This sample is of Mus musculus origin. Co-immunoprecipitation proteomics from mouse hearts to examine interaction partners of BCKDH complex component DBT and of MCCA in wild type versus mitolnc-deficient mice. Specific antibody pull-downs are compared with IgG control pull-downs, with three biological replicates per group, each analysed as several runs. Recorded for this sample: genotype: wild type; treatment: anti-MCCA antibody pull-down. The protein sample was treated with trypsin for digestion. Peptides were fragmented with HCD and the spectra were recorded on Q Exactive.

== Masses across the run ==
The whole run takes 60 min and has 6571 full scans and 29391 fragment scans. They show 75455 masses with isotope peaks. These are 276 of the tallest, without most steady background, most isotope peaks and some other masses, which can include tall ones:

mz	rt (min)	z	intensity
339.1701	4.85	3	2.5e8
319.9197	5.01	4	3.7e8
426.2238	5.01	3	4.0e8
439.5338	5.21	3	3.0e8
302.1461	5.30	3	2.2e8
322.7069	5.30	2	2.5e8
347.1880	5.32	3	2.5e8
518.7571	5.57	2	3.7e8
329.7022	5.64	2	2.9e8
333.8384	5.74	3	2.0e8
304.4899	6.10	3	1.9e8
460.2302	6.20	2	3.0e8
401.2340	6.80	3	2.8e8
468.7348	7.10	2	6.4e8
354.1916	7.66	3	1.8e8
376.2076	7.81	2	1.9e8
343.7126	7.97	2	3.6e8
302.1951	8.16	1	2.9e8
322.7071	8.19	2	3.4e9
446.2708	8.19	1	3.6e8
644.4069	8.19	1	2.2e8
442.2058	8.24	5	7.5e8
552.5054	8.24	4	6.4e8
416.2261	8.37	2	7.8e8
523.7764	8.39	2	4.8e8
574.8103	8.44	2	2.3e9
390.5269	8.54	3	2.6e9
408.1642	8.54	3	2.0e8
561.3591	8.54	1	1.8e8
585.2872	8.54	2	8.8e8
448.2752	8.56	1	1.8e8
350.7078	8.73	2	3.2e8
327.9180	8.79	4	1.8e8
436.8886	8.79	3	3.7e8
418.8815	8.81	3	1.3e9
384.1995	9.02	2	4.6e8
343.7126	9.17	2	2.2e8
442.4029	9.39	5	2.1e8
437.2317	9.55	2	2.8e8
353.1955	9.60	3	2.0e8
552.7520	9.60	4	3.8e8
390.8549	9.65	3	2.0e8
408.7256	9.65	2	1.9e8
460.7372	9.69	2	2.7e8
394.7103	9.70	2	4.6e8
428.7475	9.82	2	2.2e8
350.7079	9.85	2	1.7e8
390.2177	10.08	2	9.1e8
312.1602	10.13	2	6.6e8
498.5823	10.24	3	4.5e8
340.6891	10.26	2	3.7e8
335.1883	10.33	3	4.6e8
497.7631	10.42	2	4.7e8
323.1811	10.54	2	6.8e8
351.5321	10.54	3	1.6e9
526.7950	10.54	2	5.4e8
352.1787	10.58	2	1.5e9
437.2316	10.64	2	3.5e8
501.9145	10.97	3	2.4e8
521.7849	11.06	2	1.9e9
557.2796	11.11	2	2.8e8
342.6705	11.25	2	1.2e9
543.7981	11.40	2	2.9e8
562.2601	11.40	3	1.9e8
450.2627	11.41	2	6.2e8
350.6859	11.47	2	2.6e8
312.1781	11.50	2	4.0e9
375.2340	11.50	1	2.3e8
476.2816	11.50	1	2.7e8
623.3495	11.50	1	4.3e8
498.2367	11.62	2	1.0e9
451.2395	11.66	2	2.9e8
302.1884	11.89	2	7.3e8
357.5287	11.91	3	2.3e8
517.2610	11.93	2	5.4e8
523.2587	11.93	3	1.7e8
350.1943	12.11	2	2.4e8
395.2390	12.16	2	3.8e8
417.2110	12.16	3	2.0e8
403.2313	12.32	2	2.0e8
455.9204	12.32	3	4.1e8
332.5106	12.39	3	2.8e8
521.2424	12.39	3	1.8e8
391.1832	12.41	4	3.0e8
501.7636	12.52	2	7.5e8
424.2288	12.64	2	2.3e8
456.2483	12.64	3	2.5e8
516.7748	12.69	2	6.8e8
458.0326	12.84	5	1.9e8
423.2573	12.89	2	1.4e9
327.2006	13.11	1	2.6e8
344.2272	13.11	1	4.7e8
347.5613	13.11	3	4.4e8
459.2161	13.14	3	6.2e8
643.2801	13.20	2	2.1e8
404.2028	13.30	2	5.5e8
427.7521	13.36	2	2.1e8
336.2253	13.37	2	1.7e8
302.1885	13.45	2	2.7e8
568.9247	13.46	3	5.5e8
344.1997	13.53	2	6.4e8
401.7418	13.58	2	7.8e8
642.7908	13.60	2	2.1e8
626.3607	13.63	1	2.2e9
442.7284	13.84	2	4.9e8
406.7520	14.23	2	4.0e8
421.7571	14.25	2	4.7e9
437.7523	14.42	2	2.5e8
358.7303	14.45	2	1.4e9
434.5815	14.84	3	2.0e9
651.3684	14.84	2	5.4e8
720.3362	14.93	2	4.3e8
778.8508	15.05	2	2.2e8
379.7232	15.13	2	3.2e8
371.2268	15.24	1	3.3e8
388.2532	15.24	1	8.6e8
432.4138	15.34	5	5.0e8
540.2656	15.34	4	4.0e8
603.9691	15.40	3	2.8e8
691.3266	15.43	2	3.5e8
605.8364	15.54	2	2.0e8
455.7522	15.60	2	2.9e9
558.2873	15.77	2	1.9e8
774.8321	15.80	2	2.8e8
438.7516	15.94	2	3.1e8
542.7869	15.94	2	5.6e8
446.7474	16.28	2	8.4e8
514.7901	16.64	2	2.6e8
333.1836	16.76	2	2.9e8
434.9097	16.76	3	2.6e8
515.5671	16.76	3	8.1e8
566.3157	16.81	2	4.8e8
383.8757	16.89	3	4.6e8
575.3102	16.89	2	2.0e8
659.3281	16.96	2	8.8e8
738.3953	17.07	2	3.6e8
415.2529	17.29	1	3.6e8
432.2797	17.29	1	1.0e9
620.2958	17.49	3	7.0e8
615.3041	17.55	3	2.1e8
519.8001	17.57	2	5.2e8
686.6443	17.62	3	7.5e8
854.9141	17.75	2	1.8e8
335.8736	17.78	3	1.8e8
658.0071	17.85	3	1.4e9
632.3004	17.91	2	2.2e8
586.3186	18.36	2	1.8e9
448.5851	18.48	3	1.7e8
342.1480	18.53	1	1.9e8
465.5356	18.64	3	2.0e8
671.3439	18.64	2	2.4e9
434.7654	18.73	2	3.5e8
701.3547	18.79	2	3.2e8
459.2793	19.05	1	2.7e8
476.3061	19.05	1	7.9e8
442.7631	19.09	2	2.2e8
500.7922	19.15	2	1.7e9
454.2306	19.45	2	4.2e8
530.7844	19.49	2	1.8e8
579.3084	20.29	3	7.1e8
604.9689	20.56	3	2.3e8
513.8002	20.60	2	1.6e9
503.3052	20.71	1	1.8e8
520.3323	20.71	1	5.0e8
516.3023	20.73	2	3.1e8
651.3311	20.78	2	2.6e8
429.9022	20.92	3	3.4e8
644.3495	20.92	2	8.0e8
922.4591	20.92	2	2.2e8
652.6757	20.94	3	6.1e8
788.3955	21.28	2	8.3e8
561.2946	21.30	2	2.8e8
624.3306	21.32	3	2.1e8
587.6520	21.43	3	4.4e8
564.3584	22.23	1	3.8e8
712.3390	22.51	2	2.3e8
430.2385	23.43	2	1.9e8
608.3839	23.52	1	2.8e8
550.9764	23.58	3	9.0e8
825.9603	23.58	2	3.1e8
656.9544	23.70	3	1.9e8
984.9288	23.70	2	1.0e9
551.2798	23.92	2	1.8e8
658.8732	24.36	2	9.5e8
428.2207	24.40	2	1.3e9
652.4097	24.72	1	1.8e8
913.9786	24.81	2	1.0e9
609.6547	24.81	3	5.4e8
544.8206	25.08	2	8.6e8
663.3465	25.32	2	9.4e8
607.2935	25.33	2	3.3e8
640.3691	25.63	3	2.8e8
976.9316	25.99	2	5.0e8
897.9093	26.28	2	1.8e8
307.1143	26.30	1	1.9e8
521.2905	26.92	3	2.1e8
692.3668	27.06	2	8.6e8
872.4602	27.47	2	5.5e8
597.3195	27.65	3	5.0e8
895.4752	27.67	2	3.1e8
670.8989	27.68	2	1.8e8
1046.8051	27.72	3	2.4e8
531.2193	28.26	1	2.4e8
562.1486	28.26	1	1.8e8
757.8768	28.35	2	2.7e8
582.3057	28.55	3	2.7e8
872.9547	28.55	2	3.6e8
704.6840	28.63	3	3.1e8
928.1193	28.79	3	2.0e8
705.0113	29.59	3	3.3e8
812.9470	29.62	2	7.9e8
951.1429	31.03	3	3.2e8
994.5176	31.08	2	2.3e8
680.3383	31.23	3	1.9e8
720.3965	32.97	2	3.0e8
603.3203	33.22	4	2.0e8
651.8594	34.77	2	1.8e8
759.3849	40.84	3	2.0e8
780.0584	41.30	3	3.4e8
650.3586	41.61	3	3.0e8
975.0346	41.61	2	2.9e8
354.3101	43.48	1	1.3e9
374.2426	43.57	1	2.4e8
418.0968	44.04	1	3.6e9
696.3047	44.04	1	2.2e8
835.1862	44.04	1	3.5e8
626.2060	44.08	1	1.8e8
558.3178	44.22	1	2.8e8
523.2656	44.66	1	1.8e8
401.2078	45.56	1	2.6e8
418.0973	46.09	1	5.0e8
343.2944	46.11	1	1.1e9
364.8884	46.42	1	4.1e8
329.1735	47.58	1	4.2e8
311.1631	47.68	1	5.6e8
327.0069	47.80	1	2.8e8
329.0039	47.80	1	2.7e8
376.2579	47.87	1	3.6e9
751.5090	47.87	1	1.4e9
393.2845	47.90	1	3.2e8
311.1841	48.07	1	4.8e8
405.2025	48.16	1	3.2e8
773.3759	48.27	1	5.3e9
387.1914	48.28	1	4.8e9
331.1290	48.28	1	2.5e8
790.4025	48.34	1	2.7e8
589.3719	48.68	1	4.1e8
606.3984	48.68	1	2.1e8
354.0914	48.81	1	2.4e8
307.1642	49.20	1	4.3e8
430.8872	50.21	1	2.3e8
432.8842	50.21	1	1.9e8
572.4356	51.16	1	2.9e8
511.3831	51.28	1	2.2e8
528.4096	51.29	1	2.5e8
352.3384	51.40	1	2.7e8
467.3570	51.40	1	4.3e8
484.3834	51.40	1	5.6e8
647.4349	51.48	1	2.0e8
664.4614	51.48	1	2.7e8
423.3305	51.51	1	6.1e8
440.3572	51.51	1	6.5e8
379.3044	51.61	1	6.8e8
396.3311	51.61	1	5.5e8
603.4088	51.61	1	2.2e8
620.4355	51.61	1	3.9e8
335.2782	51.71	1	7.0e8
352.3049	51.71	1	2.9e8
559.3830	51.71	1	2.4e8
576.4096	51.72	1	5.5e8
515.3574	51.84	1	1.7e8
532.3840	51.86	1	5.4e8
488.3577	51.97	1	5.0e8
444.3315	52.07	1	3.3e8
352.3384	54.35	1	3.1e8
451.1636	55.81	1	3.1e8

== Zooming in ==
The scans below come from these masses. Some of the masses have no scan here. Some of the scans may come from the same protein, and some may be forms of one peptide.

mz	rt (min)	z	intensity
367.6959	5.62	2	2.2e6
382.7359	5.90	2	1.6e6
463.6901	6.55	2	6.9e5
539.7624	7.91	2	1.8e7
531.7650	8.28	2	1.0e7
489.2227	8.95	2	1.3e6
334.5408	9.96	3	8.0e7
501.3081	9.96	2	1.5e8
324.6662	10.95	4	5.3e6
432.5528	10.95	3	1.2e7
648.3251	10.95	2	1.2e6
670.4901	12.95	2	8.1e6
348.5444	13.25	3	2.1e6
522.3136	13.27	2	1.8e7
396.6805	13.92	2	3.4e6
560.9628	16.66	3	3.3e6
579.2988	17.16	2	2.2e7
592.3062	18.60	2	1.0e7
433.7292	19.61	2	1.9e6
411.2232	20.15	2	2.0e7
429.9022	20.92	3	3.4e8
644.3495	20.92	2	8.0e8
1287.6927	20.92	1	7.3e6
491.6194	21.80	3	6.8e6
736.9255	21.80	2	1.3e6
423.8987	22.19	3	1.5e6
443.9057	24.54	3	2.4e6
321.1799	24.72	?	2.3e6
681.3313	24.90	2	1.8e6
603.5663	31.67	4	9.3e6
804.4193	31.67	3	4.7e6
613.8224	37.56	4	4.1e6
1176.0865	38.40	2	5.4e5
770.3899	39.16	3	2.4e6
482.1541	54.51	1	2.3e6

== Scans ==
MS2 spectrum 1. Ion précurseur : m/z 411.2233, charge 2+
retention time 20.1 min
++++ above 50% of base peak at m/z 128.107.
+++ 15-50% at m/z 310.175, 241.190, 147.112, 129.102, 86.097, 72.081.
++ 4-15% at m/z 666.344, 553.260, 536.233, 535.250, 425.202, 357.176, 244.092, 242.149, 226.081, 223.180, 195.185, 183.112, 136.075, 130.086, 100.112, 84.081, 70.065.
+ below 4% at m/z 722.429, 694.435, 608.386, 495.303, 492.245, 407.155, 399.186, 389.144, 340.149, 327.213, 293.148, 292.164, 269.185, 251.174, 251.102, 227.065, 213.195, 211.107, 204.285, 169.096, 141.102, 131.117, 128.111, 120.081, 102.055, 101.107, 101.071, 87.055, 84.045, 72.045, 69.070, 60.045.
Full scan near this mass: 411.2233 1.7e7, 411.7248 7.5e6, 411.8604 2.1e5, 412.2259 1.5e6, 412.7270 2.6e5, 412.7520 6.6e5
Peak labels:
mz,ion
147.112,y1 +K
310.175,y2 +Y
553.260,y5 +GEG
666.344,y6 +L
269.185,b2 +(+42.01)-LL
129.102,y1-H2O
130.086,y1-NH3
292.164,y2-H2O
293.148,y2-NH3
535.250,y5-H2O
536.233,y5-NH3
251.174,b2-H2O
128.107,a1
241.190,a2
226.081,internal GEG-H2O
244.092,internal GEG
357.176,internal LGEG
407.155,internal GEGY
84.045,immonium E-H2O
84.081,immonium K-NH3
86.097,immonium L/I
101.107,immonium K
102.055,immonium E
136.075,immonium Y
ID: (+42.01)-LLGEGYK
Match confidence: good
Other candidates: none close

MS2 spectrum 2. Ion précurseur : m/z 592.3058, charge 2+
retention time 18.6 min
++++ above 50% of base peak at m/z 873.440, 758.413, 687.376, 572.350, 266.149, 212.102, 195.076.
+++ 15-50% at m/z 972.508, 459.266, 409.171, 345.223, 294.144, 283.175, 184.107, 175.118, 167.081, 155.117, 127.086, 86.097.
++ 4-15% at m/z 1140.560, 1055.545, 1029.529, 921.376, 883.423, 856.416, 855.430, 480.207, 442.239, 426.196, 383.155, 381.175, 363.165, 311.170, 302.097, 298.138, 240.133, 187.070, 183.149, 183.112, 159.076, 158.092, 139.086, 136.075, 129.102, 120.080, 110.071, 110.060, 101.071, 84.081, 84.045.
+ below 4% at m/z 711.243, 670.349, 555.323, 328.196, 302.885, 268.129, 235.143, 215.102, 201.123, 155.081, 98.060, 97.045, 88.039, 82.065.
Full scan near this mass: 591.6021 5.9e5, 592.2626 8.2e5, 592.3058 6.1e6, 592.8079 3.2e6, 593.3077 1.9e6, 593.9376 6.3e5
Peak labels:
mz,ion
175.118,y1 +R
345.223,y3 +GL
459.266,y4 +N
572.350,y5 +I
687.376,y6 +D
758.413,y7 +A
873.440,y8 +D
972.508,y9 +V
1029.529,y10 +G
155.081,b1 +(+26.02)-Q
212.102,b2 +G
311.170,b3 +V
426.196,b4 +D
158.092,y1-NH3
328.196,y3-NH3
442.239,y4-NH3
555.323,y5-NH3
670.349,y6-NH3
855.430,y8-H2O
856.416,y8-NH3
195.076,b2-NH3
294.144,b3-NH3
409.171,b4-NH3
480.207,b5-NH3
127.086,a1
184.107,a2
283.175,a3
159.076,internal DA-CO
187.070,internal DA
215.102,internal VD
302.097,internal DAD
84.045,immonium Q-NH3
86.097,immonium L/I
88.039,immonium D
101.071,immonium Q
ID: (+26.02)-QGVDADINGLR
Match confidence: good
Other candidates: none close

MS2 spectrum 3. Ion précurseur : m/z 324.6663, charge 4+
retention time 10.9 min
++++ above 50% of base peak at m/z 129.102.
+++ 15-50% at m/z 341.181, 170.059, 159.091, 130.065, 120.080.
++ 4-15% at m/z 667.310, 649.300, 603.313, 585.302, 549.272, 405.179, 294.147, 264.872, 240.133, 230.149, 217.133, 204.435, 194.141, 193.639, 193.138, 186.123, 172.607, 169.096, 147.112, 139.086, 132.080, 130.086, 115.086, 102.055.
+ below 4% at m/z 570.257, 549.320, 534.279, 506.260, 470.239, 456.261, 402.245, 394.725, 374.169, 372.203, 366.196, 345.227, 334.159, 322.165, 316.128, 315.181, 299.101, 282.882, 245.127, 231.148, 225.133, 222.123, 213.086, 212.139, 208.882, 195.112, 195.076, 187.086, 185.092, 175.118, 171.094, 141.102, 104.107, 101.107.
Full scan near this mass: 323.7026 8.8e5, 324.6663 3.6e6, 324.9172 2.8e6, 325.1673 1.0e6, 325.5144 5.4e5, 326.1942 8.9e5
Peak labels:
mz,ion
147.112,y1 +K
294.147,y2 +M(+15.99)
570.257,y4 +FE
667.310,y5 +P
334.159,y5++
186.123,b2 +GK
372.203,b3 +W
129.102,y1-H2O
130.086,y1-NH3
230.149,y2-CH4SO
405.179,y3-H2O
506.260,y4-CH4SO
603.313,y5-CH4SO
649.300,y5-H2O
169.096,b2-NH3
374.169,internal PFE
101.107,immonium K
102.055,immonium E
120.080,immonium F
159.091,immonium W
ID: GKWEKPFEM(+15.99)K
Match confidence: firm
Other candidates: none close

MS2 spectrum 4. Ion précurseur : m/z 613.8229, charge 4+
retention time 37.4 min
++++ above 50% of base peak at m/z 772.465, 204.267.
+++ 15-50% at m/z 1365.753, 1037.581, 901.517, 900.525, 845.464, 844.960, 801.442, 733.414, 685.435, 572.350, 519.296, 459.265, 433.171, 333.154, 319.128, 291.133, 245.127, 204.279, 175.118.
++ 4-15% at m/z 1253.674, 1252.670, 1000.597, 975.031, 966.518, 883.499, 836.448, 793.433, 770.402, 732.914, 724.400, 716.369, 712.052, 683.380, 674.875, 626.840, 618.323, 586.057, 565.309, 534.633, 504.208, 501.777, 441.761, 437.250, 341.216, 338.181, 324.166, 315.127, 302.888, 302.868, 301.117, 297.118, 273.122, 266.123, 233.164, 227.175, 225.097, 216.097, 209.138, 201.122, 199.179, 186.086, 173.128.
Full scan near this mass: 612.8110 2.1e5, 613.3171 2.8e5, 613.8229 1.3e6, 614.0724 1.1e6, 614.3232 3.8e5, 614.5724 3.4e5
Peak labels:
mz,ion
175.118,y1 +R
459.265,y4 +GNI
572.350,y5 +L
685.435,y6 +L
772.465,y7 +S
900.525,y8 +Q
1037.581,y9 +H
519.296,y9++
1252.670,y11 +SQ
626.840,y11++
1365.753,y12 +I
683.380,y12++
732.914,y13++ +V
801.442,y14++ +H
534.633,y14+++
844.960,y15++ +S
975.031,y17++ +FL
712.052,y19+++ +NA
319.128,b2 +(+42.01)-FE
433.171,b3 +N
504.208,b4 +A
883.499,y8-NH3
441.761,y8-H2O++
618.323,y11-NH3++
674.875,y12-NH3++
724.400,y13-NH3++
836.448,y15-NH3++
966.518,y17-NH3++
301.117,b2-H2O
291.133,a2
173.128,internal LS-CO
186.086,internal NA
199.179,internal LL-CO
201.122,internal LS
216.097,internal SQ
225.097,internal SH
227.175,internal LL
266.123,internal QH
297.118,internal ENA-H2O
315.127,internal ENA
324.166,internal SHV
333.154,internal NAF
338.181,internal LSH
437.250,internal LSHV
733.414,y13++ iso1
845.464,y15++ iso1
1253.674,y11 iso1
ID: (+42.01)-FENAFLSHVISQHQSLLGNIR
Match confidence: fair
Other candidates: none close

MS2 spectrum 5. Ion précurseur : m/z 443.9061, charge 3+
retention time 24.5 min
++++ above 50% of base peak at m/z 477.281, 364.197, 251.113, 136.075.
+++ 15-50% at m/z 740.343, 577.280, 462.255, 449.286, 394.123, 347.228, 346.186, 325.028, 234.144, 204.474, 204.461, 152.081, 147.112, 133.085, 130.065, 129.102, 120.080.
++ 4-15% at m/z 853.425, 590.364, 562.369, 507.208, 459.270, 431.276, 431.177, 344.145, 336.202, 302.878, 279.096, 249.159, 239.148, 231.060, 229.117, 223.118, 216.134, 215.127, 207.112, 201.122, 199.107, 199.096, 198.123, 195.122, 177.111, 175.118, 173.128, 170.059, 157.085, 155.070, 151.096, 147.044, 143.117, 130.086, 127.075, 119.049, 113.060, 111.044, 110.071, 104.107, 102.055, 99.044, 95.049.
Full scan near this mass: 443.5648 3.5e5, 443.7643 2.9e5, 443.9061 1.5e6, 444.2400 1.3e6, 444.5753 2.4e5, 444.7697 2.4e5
Peak labels:
mz,ion
147.112,y1 +K
234.144,y2 +S
347.228,y3 +L
462.255,y4 +D
577.280,y5 +D
740.343,y6 +Y
853.425,y7 +I
251.113,b2 +(+42.01)-HA
364.197,b3 +L
477.281,b4 +I
590.364,b5 +I
129.102,y1-H2O
130.086,y1-NH3
216.134,y2-H2O
346.186,b3-H2O
459.270,b4-H2O
152.081,a1
223.118,a2
336.202,a3
449.286,a4
562.369,a5
173.128,internal LS-CO
201.122,internal LS
229.117,internal DL
231.060,internal DD
279.096,internal YD
344.145,internal DDL
394.123,internal YDD
431.177,internal DDLS
507.208,internal IYDD
110.071,immonium H
136.075,immonium Y
ID: (+42.01)-HALIIYDDLSK
Match confidence: fair
Other candidates: none close

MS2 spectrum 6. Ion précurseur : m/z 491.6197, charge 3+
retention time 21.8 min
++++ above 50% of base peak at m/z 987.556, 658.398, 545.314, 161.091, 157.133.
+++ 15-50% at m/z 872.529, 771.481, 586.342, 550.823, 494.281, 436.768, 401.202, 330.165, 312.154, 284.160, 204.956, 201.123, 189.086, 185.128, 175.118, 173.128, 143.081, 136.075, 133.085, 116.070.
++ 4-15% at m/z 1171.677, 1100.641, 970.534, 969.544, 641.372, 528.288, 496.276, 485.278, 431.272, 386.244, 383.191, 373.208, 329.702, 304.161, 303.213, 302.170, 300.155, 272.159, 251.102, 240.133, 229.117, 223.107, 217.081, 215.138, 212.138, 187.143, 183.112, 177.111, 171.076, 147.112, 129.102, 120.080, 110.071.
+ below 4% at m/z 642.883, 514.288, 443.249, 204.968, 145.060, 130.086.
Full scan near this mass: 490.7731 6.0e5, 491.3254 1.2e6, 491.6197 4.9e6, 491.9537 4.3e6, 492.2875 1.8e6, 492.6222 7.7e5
Peak labels:
mz,ion
175.118,y1 +R
303.213,y2 +K
431.272,y3 +Q
545.314,y4 +N
658.398,y5 +I
329.702,y5++
771.481,y6 +I
386.244,y6++
872.529,y7 +T
436.768,y7++
987.556,y8 +D
494.281,y8++
1100.641,y9 +I
550.823,y9++
1171.677,y10 +A
586.342,y10++
642.883,y11++ +I
189.086,b2 +TS
302.170,b3 +I
373.208,b4 +A
528.288,y4-NH3
641.372,y5-NH3
969.544,y8-H2O
970.534,y8-NH3
485.278,y8-H2O++
171.076,b2-H2O
284.160,b3-H2O
161.091,a2
157.133,internal IA-CO
173.128,internal SI-CO
183.112,internal SI-H2O
185.128,internal IA
187.143,internal TI-CO
201.123,internal SI
215.138,internal TI
217.081,internal DT
229.117,internal ID
272.159,internal SIA
300.155,internal AID
312.154,internal IDT-H2O
330.165,internal IDT
401.202,internal AIDT
443.249,internal IDTI
ID: TSIAIDTIINQKR
Match confidence: firm
Other candidates: none close

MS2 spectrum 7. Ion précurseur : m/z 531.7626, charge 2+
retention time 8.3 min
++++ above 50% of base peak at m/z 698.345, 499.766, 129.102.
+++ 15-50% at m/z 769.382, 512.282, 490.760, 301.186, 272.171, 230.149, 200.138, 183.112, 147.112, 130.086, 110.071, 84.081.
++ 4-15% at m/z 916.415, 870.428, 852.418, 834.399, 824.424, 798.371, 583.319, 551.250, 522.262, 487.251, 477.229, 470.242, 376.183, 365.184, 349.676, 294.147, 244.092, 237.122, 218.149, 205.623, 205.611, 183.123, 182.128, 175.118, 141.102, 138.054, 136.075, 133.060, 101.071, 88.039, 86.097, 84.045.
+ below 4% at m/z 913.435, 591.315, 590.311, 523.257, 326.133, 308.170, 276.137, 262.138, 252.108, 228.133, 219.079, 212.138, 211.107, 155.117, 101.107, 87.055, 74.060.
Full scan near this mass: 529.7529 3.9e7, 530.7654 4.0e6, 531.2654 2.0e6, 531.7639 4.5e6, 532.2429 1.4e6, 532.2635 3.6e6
Peak labels:
mz,ion
147.112,y1 +K
294.147,y2 +M(+15.99)
365.184,y3 +A
551.250,y5 +AD
183.123,b1 +(+26.02)-R
512.282,b4 +LTD
583.319,b5 +A
698.345,b6 +D
349.676,b6++
769.382,b7 +A
916.415,b8 +M(+15.99)
129.102,y1-H2O
130.086,y1-NH3
230.149,y2-CH4SO
276.137,y2-H2O
301.186,y3-CH4SO
487.251,y5-CH4SO
852.418,b8-CH4SO
499.766,precursor-CH4SO++
523.257,precursor-NH3++
74.060,immonium T
84.081,immonium K-NH3
86.097,immonium L/I
88.039,immonium D
101.107,immonium K
ID: (+26.02)-RLTDADAM(+15.99)K
Match confidence: fair
Other candidates: none close

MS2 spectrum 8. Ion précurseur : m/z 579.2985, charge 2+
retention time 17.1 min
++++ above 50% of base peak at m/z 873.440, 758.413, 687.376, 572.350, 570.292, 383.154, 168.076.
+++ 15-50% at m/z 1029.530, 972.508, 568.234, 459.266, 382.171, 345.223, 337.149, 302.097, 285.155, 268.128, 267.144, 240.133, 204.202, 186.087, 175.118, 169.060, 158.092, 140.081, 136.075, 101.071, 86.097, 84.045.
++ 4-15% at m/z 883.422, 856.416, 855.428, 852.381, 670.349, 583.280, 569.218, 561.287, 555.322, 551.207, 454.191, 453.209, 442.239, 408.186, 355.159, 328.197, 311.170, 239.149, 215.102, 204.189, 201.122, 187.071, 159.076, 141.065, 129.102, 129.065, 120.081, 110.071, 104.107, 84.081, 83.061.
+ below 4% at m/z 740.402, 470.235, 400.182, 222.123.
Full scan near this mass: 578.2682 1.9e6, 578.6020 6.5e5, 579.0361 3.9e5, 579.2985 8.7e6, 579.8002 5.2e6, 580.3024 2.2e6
Relative to scan 2, this peptide measures about 26.01 Da lighter. Recurring here: that scan's y3, y4, y5, y6, y7, y8, y9 and y10. Shifted by that mass: that scan's b2 to 186.087, b3 to 285.155, b4 to 400.182.
Peak labels:
mz,ion
175.118,y1 +R
345.223,y3 +GL
459.266,y4 +N
572.350,y5 +I
687.376,y6 +D
758.413,y7 +A
873.440,y8 +D
972.508,y9 +V
1029.530,y10 +G
186.087,b2 +QG
285.155,b3 +V
400.182,b4 +D
328.197,y3-NH3
442.239,y4-NH3
555.322,y5-NH3
670.349,y6-NH3
740.402,y7-H2O
855.428,y8-H2O
856.416,y8-NH3
168.076,b2-H2O
169.060,b2-NH3
267.144,b3-H2O
268.128,b3-NH3
382.171,b4-H2O
383.154,b4-NH3
453.209,b5-H2O
454.191,b5-NH3
568.234,b6-H2O
569.218,b6-NH3
852.381,b9-H2O
101.071,a1
158.092,a2
570.292,precursor-H2O++
159.076,internal DA-CO
187.071,internal DA
215.102,internal VD
302.097,internal DAD
84.045,immonium Q-NH3
86.097,immonium L/I
ID: QGVDADINGLR
Match confidence: firm
Other candidates: none close

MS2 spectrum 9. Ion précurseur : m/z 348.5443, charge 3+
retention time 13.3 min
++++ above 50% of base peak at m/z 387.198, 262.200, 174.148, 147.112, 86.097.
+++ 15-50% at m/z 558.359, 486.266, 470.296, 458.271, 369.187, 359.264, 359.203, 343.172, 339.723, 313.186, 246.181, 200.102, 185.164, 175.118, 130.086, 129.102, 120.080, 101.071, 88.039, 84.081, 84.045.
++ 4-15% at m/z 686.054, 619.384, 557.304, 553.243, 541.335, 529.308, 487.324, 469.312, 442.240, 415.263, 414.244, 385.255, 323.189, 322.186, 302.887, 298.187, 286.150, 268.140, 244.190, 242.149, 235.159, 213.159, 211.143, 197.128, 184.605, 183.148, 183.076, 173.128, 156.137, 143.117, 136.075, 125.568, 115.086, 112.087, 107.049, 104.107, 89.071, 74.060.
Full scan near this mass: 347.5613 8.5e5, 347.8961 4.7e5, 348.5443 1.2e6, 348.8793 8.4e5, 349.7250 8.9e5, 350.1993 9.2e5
Peak labels:
mz,ion
147.112,y1 +K
74.060,y1++
246.181,y2 +V
359.264,y3 +L
487.324,y4 +Q
558.359,y5 +A
286.150,b2 +(+42.01)-RS
387.198,b3 +T
486.266,b4 +V
557.304,b5 +A
129.102,y1-H2O
130.086,y1-NH3
469.312,y4-H2O
470.296,y4-NH3
541.335,y5-NH3
268.140,b2-H2O
369.187,b3-H2O
359.203,a3
458.271,a4
529.308,a5
185.164,internal LV-CO
200.102,internal AQ
213.159,internal LV
242.149,internal QL
313.186,internal AQL
84.045,immonium Q-NH3
84.081,immonium K-NH3
86.097,immonium L/I
101.071,immonium Q
112.087,immonium R-NH3
ID: (+42.01)-RSTVAQLVK
Match confidence: good
Other candidates: none close

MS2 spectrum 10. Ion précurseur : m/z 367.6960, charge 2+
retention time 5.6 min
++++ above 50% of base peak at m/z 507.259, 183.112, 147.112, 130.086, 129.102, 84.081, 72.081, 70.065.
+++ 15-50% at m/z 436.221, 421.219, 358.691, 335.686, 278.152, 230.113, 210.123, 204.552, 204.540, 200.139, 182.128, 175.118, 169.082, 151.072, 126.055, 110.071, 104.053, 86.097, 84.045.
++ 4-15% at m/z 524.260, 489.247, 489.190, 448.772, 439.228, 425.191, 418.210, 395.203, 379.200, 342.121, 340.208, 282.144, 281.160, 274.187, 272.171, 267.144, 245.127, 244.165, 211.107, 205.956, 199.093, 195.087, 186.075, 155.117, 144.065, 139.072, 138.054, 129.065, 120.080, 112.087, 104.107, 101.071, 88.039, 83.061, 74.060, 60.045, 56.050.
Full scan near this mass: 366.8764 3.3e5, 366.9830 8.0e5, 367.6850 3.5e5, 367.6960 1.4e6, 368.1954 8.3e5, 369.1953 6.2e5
Peak labels:
mz,ion
147.112,y1 +K
278.152,y2 +M
379.200,y3 +T
436.221,y4 +G
507.259,y5 +A
129.102,y1-H2O
130.086,y1-NH3
418.210,y4-H2O
489.247,y5-H2O
245.127,y5-H2O++
210.123,b2-H2O
211.107,b2-NH3
281.160,b3-H2O
282.144,b3-NH3
439.228,b5-H2O
101.071,a1
200.139,a2
358.691,precursor-H2O++
230.113,internal AGT
72.081,immonium V
74.060,immonium T
84.045,immonium Q-NH3
84.081,immonium K-NH3
104.053,immonium M
ID: QVAGTMK
Match confidence: firm
Other candidates: none close

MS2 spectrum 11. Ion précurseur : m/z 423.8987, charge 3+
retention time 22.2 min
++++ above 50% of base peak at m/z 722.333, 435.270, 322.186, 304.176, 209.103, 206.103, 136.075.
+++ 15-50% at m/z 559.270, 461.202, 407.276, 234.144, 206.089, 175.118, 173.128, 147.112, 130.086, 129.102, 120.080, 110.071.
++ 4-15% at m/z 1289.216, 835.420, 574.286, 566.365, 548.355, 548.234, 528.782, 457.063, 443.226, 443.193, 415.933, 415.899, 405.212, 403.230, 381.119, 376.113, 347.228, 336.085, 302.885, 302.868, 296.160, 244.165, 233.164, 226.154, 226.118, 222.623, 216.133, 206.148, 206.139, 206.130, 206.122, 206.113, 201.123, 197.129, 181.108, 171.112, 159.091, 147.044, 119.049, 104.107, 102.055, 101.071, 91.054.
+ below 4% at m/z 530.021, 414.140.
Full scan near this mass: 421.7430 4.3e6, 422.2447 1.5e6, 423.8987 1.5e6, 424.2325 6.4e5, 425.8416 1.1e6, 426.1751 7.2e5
Peak labels:
mz,ion
147.112,y1 +K
234.144,y2 +S
347.228,y3 +L
222.623,y4++ +D(-18.01)
559.270,y5 +D
722.333,y6 +Y
835.420,y7 +I
209.103,b2 +HA
322.186,b3 +L
435.270,b4 +I
548.355,b5 +I
129.102,y1-H2O
130.086,y1-NH3
216.133,y2-H2O
304.176,b3-H2O
181.108,a2
407.276,a4
173.128,internal LS-CO
201.123,internal LS
376.113,internal YDD(-18.01)
110.071,immonium H
136.075,immonium Y
ID: HALIIYDD(-18.01)LSK
Match confidence: tentative
Other candidates: HALIIYD(-18.01)DLSK, tentative
The doubt is over which residue is modified.

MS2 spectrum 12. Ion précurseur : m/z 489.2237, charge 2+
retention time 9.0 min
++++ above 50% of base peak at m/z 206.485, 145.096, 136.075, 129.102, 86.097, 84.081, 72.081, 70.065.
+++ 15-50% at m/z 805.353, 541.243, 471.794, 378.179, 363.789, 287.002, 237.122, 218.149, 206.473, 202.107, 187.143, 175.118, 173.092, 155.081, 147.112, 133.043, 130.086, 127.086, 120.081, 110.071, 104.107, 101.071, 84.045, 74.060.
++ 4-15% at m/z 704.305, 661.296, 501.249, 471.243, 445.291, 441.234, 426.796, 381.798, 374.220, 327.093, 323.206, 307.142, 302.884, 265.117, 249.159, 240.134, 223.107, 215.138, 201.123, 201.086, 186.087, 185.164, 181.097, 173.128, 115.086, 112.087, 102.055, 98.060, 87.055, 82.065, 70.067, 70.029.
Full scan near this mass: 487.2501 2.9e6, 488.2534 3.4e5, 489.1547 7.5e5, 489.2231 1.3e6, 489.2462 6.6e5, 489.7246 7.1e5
Peak labels:
mz,ion
147.112,y1 +K
218.149,y2 +A
378.179,y3 +C(+57.02)
541.243,y4 +Y
704.305,y5 +Y
805.353,y6 +T
173.092,b2 +TA
129.102,y1-H2O
130.086,y1-NH3
201.123,y2-NH3
155.081,b2-H2O
74.060,a1
145.096,a2
84.081,immonium K-NH3
133.043,immonium C(cam)
136.075,immonium Y
ID: TATYYC(+57.02)AK
Match confidence: firm
Other candidates: none close

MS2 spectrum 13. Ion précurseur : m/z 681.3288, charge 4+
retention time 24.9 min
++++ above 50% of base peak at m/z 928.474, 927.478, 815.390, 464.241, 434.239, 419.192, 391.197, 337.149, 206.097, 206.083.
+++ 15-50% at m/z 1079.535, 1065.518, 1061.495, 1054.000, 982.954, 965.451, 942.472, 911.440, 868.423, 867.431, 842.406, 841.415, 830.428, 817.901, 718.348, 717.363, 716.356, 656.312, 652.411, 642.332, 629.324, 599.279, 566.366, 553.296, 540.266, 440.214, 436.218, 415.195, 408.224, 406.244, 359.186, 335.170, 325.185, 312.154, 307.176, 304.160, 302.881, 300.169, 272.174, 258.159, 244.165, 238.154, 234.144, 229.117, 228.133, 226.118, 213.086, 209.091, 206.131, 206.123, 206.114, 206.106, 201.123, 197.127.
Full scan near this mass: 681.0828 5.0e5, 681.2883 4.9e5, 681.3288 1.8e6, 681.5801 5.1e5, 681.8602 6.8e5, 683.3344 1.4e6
Peak labels:
mz,ion
717.363,y5
359.186,y5++
300.169,b2 +IW
415.195,b3 +D
434.239,y3-NH3
272.174,a2
ID: IWDLNM(+15.99)EN(+0.98)RPVETYQVHEYLR
Match confidence: speculative
Other candidates: IWDLNM(+15.99)ENRPVETYQVHEYLR via the M+1 peak, speculative; IWDLN(+0.98)M(+15.99)ENRPVETYQVHEYLR, speculative; IWDLNM(+15.99)ENRPVETYQ(+0.98)VHEYLR, speculative

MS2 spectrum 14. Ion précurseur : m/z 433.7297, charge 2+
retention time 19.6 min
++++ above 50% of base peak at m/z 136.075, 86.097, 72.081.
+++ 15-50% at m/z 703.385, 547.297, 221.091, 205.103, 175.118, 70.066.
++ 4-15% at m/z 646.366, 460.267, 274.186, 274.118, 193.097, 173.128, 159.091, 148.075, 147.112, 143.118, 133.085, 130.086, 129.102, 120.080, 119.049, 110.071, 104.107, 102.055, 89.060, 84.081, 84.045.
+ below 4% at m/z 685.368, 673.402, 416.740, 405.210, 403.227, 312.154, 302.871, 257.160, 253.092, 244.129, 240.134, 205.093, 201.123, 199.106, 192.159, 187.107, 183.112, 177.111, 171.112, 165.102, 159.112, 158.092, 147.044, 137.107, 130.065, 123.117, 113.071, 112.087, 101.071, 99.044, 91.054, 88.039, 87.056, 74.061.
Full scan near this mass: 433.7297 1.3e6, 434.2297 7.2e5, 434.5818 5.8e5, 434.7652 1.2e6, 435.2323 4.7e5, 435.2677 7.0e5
Peak labels:
mz,ion
175.118,y1 +R
274.186,y2 +V
460.267,y3 +W
547.297,y4 +S
646.366,y5 +V
703.385,y6 +G
221.091,b2 +YG
158.092,y1-NH3
257.160,y2-NH3
193.097,a2
159.112,internal VS-CO
187.107,internal VS
244.129,internal GVS
274.118,internal SW
72.081,immonium V
112.087,immonium R-NH3
136.075,immonium Y
159.091,immonium W
ID: YGVSWVR
Match confidence: firm
Other candidates: none close

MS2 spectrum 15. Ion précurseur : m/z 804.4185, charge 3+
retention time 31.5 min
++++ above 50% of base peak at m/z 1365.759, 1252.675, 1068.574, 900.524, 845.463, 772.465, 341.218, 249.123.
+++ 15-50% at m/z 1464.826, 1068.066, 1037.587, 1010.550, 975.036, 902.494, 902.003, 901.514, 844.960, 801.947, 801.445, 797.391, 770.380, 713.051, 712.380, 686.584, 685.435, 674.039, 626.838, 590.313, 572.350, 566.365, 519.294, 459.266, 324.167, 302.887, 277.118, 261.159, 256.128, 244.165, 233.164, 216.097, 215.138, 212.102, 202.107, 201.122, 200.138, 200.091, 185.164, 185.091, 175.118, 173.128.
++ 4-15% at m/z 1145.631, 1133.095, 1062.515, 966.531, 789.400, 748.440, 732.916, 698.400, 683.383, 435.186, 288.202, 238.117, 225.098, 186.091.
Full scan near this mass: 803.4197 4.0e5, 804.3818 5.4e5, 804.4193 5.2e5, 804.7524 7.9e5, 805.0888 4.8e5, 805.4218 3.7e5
Peak labels:
mz,ion
175.118,y1 +R
288.202,y2 +I
459.266,y4 +GN
572.350,y5 +L
685.435,y6 +L
772.465,y7 +S
900.524,y8 +Q
1037.587,y9 +H
519.294,y9++
1252.675,y11 +SQ
626.838,y11++
1365.759,y12 +I
683.383,y12++
1464.826,y13 +V
732.916,y13++
801.445,y14++ +H
844.960,y15++ +S
975.036,y17++ +FL
1010.550,y18++ +A
674.039,y18+++
1068.066,y19++ +N(+0.98)
712.380,y19+++
277.118,b2 +FE
966.531,y17-NH3++
249.123,a2
173.128,internal LS-CO
201.122,internal LS
216.097,internal SQ
225.098,internal SH
233.164,internal FL-CO
261.159,internal FL
324.167,internal SHV
801.947,y14++ iso1
845.463,y15++ iso1
ID: FEN(+0.98)AFLSHVISQHQSLLGNIR
Match confidence: firm
Other candidates: none close

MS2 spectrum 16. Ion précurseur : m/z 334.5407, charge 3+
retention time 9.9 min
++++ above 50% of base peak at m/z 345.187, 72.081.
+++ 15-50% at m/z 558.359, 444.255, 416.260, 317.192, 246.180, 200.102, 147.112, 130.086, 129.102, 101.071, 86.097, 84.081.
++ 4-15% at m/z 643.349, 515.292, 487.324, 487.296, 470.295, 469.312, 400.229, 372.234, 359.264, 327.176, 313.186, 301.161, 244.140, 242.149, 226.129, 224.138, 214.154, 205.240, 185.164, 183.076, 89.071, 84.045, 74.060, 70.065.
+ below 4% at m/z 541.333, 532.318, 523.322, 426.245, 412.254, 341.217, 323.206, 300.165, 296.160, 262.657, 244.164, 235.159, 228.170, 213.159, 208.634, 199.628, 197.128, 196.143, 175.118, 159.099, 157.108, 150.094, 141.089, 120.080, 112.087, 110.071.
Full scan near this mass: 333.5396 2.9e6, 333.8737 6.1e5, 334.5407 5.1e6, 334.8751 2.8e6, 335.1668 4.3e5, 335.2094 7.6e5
Against scan 9, this peptide measures about 42.01 Da lighter. Recurring here: scan 9's y1, y1++, y2, y3, y4 and y5. Shifted by that mass: that scan's b2 to 244.140, b3 to 345.187, b4 to 444.255, b5 to 515.292.
Peak labels:
mz,ion
147.112,y1 +K
74.060,y1++
246.180,y2 +V
359.264,y3 +L
487.324,y4 +Q
244.164,y4++
558.359,y5 +A
244.140,b2 +RS
345.187,b3 +T
444.255,b4 +V
515.292,b5 +A
643.349,b6 +Q
129.102,y1-H2O
130.086,y1-NH3
228.170,y2-H2O
469.312,y4-H2O
470.295,y4-NH3
541.333,y5-NH3
226.129,b2-H2O
327.176,b3-H2O
426.245,b4-H2O
317.192,a3
416.260,a4
487.296,a5
185.164,internal LV-CO
200.102,internal AQ
213.159,internal LV
214.154,internal QL-CO
242.149,internal QL
313.186,internal AQL
341.217,internal QLV
412.254,internal VAQL
72.081,immonium V
84.045,immonium Q-NH3
84.081,immonium K-NH3
86.097,immonium L/I
101.071,immonium Q
112.087,immonium R-NH3
ID: RSTVAQLVK
Match confidence: firm
Other candidates: none close

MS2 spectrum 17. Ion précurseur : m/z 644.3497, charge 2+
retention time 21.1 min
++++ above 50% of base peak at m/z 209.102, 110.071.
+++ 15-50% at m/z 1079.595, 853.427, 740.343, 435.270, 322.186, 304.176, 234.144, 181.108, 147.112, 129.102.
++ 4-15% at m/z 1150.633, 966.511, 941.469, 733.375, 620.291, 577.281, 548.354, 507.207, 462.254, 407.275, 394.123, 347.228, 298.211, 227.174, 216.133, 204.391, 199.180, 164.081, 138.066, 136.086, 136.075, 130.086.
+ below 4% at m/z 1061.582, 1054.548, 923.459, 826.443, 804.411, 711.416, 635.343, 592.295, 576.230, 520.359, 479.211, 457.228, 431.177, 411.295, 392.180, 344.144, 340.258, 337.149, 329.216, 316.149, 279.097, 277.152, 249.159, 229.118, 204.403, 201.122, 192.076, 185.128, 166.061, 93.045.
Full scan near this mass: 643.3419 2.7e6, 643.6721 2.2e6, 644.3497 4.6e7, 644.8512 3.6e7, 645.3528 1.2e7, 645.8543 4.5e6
Peak labels:
mz,ion
147.112,y1 +K
234.144,y2 +S
347.228,y3 +L
462.254,y4 +D
577.281,y5 +D
740.343,y6 +Y
853.427,y7 +I
966.511,y8 +I
1079.595,y9 +L
1150.633,y10 +A
209.102,b2 +HA
322.186,b3 +L
435.270,b4 +I
548.354,b5 +I
711.416,b6 +Y
826.443,b7 +D
941.469,b8 +D
1054.548,b9 +L
129.102,y1-H2O
130.086,y1-NH3
216.133,y2-H2O
329.216,y3-H2O
1061.582,y9-H2O
304.176,b3-H2O
923.459,b8-H2O
181.108,a2
407.275,a4
520.359,a5
635.343,precursor-H2O++
185.128,internal AL
199.180,internal LI-CO
201.122,internal LS
227.174,internal LI
229.118,internal DL
249.159,internal IY-CO
277.152,internal IY
279.097,internal YD
298.211,internal ALI
316.149,internal DLS
340.258,internal LII
344.144,internal DDL
392.180,internal IYD
394.123,internal YDD
411.295,internal ALII
431.177,internal DDLS
507.207,internal IYDD
110.071,immonium H
136.075,immonium Y
ID: HALIIYDDLSK
Match confidence: firm
Other candidates: none close

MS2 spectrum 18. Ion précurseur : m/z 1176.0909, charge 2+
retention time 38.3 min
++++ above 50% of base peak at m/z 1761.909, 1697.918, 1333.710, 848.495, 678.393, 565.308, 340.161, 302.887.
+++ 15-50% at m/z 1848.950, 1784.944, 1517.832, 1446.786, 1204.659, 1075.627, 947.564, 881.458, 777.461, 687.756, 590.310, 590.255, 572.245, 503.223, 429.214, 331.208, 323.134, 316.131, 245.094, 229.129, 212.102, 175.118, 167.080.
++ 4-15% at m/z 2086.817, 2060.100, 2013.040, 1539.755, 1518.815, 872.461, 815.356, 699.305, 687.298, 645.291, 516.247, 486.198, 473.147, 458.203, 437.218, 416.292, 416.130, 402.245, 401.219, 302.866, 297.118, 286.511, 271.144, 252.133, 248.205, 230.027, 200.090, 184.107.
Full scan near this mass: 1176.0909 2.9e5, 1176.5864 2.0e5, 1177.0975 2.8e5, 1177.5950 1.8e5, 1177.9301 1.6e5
Peak labels:
mz,ion
175.118,y1 +R
331.208,y3 +GV
402.245,y4 +A
565.308,y5 +Y
678.393,y6 +I
777.461,y7 +V
848.495,y8 +A
947.564,y9 +V
1075.627,y10 +Q
1204.659,y11 +E
1333.710,y12 +E
1446.786,y13 +I
1517.832,y14 +A
1761.909,y16 +PM(+15.99)
881.458,y16++
1848.950,y17 +S
212.102,b2 +(+26.02)-QG
340.161,b3 +Q
503.223,b4 +Y
590.255,b5 +S
1697.918,y16-CH4SO
872.461,y16-H2O++
1784.944,y17-CH4SO
323.134,b3-NH3
486.198,b4-NH3
572.245,b5-H2O
184.107,a2
245.094,internal PM(+15.99)
316.131,internal PM(+15.99)A
429.214,internal PM(+15.99)AI
687.298,internal PM(+15.99)AIEE
ID: (+26.02)-QGQYSPM(+15.99)AIEEQVAVIYAGVR
Match confidence: fair
Other candidates: none close

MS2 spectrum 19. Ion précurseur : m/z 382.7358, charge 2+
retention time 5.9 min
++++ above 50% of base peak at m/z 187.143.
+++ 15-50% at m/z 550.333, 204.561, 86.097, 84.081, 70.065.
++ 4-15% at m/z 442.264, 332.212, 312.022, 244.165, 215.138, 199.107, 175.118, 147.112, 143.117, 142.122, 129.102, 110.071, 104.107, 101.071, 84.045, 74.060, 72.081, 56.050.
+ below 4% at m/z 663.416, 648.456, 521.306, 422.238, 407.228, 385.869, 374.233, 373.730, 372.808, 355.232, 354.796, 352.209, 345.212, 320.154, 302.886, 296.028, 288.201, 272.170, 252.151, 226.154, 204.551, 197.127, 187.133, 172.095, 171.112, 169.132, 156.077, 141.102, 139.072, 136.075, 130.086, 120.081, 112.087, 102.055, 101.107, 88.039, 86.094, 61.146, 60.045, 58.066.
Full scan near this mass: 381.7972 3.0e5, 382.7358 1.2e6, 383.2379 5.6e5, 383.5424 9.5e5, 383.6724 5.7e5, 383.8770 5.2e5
Peak labels:
mz,ion
147.112,y1 +K
244.165,y2 +P
663.416,y6
332.212,y6++
521.306,b5
129.102,y1-H2O
130.086,y1-NH3
226.154,y2-H2O
407.228,b4-NH3
252.151,b5-H2O++
74.060,a1
373.730,precursor-H2O++
70.065,immonium P
84.081,immonium K-NH3
101.107,immonium K
ID: TKPPPPK
Match confidence: tentative
Other candidates: none close

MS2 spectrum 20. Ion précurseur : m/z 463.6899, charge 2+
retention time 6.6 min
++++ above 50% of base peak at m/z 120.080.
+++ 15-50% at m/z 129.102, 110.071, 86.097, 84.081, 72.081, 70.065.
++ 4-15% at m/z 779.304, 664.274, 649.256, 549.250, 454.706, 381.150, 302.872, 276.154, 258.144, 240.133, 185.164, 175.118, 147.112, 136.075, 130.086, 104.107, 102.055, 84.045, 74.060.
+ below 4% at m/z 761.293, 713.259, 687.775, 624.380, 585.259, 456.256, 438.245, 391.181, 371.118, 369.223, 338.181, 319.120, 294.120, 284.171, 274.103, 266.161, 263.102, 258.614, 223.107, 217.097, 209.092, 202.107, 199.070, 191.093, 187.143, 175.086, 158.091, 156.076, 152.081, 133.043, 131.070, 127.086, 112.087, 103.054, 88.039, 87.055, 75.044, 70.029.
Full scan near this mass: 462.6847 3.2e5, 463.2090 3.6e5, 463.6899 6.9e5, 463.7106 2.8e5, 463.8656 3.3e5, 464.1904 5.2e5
Peak labels:
mz,ion
147.112,y1 +K
276.154,y2 +E
391.181,y3 +D
549.250,y5 +GT
664.274,y6 +D
779.304,y7 +N(+0.98)
263.102,b2 +FN(+0.98)
129.102,y1-H2O
130.086,y1-NH3
258.144,y2-H2O
761.293,y7-H2O
381.150,y7-H2O++
274.103,internal DGT
74.060,immonium T
84.045,immonium E-H2O
84.081,immonium K-NH3
88.039,immonium D
102.055,immonium E
120.080,immonium F
ID: FN(+0.98)DGTDEK
Match confidence: firm
Other candidates: none close

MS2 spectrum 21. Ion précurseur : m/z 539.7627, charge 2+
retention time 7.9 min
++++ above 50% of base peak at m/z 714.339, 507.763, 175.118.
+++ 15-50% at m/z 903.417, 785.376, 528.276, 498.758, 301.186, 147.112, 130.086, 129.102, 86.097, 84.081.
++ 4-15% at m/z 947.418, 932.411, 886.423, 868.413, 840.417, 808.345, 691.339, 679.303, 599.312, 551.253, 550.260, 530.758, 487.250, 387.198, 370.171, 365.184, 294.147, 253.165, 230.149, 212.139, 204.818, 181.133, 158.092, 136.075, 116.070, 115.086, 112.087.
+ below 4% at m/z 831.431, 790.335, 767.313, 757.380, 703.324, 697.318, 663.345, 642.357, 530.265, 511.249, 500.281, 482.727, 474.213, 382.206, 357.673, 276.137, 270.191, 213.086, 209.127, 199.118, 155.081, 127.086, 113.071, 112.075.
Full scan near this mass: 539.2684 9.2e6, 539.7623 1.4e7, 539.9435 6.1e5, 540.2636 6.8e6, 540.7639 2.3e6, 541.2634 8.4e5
Peak labels:
mz,ion
147.112,y1 +K
294.147,y2 +M(+15.99)
365.184,y3 +A
551.253,y5 +AD
199.118,b1 +(+42.01)-R
528.276,b4 +LTD
599.312,b5 +A
714.339,b6 +D
357.673,b6++
785.376,b7 +A
932.411,b8 +M(+15.99)
129.102,y1-H2O
130.086,y1-NH3
230.149,y2-CH4SO
276.137,y2-H2O
301.186,y3-CH4SO
487.250,y5-CH4SO
703.324,y7-CH4SO
511.249,b4-NH3
697.318,b6-NH3
868.413,b8-CH4SO
500.281,a4
757.380,a7
507.763,precursor-CH4SO++
530.758,precursor-H2O++
84.081,immonium K-NH3
86.097,immonium L/I
112.087,immonium R-NH3
ID: (+42.01)-RLTDADAM(+15.99)K
Match confidence: fair
Other candidates: none close

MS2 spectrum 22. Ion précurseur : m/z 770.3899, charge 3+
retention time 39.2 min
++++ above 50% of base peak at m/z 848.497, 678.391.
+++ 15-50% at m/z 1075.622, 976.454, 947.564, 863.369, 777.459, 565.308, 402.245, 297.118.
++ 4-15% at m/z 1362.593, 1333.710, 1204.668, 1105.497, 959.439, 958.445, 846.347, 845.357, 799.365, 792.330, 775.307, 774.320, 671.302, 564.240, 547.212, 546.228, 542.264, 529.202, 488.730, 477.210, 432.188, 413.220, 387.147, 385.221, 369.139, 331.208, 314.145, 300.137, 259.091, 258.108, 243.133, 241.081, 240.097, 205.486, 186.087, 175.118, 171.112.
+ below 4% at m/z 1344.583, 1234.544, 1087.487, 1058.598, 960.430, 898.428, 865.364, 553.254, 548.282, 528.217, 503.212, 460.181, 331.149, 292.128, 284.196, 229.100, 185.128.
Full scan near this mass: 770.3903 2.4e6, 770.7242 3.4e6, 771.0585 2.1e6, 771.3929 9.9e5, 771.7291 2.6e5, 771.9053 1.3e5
Peak labels:
mz,ion
175.118,y1 +R
331.208,y3 +GV
402.245,y4 +A
565.308,y5 +Y
678.391,y6 +I
777.459,y7 +V
848.497,y8 +A
947.564,y9 +V
1075.622,y10 +Q
1204.668,y11 +E
1333.710,y12 +E
186.087,b2 +QG
314.145,b3 +Q
477.210,b4 +Y
564.240,b5 +S
792.330,b7 +PM
863.369,b8 +A
976.454,b9 +I
1105.497,b10 +E
1234.544,b11 +E
1362.593,b12 +Q
385.221,y4-NH3
548.282,y5-NH3
1058.598,y10-NH3
297.118,b3-NH3
460.181,b4-NH3
546.228,b5-H2O
547.212,b5-NH3
774.320,b7-H2O
775.307,b7-NH3
845.357,b8-H2O
846.347,b8-NH3
958.445,b9-H2O
1087.487,b10-H2O
1344.583,b12-H2O
171.112,internal VA
185.128,internal AI
229.100,internal PM
240.097,internal EQ-H2O
241.081,internal EE-H2O
243.133,internal IE
258.108,internal EQ
259.091,internal EE
284.196,internal AVI
292.128,internal QY
300.137,internal PMA
369.139,internal EEQ-H2O
387.147,internal EEQ
413.220,internal PMAI
542.264,internal PMAIE
671.302,internal PMAIEE
ID: QGQYSPMAIEEQVAVIYAGVR
Match confidence: firm
Other candidates: none close

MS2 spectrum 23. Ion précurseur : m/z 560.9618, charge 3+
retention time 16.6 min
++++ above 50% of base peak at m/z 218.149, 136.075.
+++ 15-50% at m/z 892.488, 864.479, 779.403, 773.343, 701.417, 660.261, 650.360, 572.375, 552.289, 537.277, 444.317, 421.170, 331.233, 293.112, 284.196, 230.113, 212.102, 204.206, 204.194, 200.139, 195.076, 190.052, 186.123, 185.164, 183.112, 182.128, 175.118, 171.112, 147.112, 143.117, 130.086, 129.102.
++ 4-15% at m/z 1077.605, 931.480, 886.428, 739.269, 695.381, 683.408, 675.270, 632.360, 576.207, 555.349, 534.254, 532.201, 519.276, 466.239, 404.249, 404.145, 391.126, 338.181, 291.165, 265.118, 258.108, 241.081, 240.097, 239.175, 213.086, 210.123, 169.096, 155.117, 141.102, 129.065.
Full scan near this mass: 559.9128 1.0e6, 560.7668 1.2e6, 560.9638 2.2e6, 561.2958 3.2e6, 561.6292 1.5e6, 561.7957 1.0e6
Peak labels:
mz,ion
175.118,y1 +R
338.181,y2 +Y
466.239,y3 +Q
537.277,y4 +A
650.360,y5 +L
779.403,y6 +E
892.488,y7 +L
1077.605,y8 +K(+57.02)
210.123,b2-H2O
200.139,a2
212.102,internal AGT-H2O
230.113,internal AGT
136.075,immonium Y
ID: QVAGTM(+15.99)K(+57.02)LELAQYR
Match confidence: good
Other candidates: none close

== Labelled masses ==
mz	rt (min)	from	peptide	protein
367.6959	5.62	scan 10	QVAGTMK	Atp5f1a
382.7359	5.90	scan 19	TKPPPPK (uncertain)	-
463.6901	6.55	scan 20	FN(+0.98)DGTDEK	Atp5f1a
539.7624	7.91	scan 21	(+42.01)-RLTDADAM(+15.99)K (uncertain)	Atp5f1a, if the peptide is right
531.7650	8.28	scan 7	(+26.02)-RLTDADAM(+15.99)K (uncertain)	Atp5f1a, if the peptide is right
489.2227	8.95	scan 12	TATYYC(+57.02)AK	IgM heavy chain VDJ region (X5J4Q7)
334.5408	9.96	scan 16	RSTVAQLVK	Atp5f1a
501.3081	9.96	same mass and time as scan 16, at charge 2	RSTVAQLVK	Atp5f1a
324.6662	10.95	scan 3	GKWEKPFEM(+15.99)K	SERPINA1 of Bos taurus, a contaminant
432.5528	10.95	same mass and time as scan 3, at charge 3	GKWEKPFEM(+15.99)K	SERPINA1 of Bos taurus, a contaminant
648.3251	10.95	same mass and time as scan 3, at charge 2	GKWEKPFEM(+15.99)K	SERPINA1 of Bos taurus, a contaminant
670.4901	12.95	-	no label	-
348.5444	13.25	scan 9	(+42.01)-RSTVAQLVK	Atp5f1a
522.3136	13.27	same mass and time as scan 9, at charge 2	(+42.01)-RSTVAQLVK	Atp5f1a
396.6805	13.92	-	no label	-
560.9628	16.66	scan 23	QVAGTM(+15.99)K(+57.02)LELAQYR	Atp5f1a
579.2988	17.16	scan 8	QGVDADINGLR	KRT9 of Homo sapiens (or a close relative), a contaminant
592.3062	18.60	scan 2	(+26.02)-QGVDADINGLR	KRT9 of Homo sapiens (or a close relative), a contaminant
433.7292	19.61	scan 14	YGVSWVR	IgM heavy chain VDJ region (X5J4Q7)
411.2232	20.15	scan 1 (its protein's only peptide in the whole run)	(+42.01)-LLGEGYK	Pdgfrb (rests on one peptide)
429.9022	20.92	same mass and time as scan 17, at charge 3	HALIIYDDLSK	Atp5f1a
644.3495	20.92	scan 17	HALIIYDDLSK	Atp5f1a
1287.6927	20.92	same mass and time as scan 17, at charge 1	HALIIYDDLSK	Atp5f1a
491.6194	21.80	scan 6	TSIAIDTIINQKR	Atp5f1a
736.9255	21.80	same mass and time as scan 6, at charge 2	TSIAIDTIINQKR	Atp5f1a
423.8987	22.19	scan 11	HALIIYDD(-18.01)LSK (site uncertain)	Atp5f1a
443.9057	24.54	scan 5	(+42.01)-HALIIYDDLSK (uncertain)	Atp5f1a, if the peptide is right
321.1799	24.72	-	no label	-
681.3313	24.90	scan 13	IWDLNM(+15.99)EN(+0.98)RPVETYQVHEYLR (only a guess)	Ppp2r2a, if the peptide is right
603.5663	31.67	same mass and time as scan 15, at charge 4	FEN(+0.98)AFLSHVISQHQSLLGNIR	Atp5f1a
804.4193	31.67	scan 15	FEN(+0.98)AFLSHVISQHQSLLGNIR	Atp5f1a
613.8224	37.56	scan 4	(+42.01)-FENAFLSHVISQHQSLLGNIR (uncertain)	Atp5f1a, if the peptide is right
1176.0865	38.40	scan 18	(+26.02)-QGQYSPM(+15.99)AIEEQVAVIYAGVR (uncertain)	Atp5f1a, if the peptide is right
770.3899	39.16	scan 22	QGQYSPMAIEEQVAVIYAGVR	Atp5f1a
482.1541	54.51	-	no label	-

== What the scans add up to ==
- Scans 6, 9, 10, 11, 15, 16, 17, 20, 22 and 23: 8 peptides of ATP synthase F(1) complex subunit alpha, mitochondrial (Atp5f1a, Q03265). These scans cover residues 219-239, 253-261, 306-316, 428-441, 473-493 and 507-527 of its 553 residues. Scans 4, 5, 7, 18 and 21 may belong here too.
- Scans 12 and 14: 2 peptides of IgM heavy chain VDJ region (X5J4Q7). These scans cover residues 24-30 and 82-89 of its 115 residues.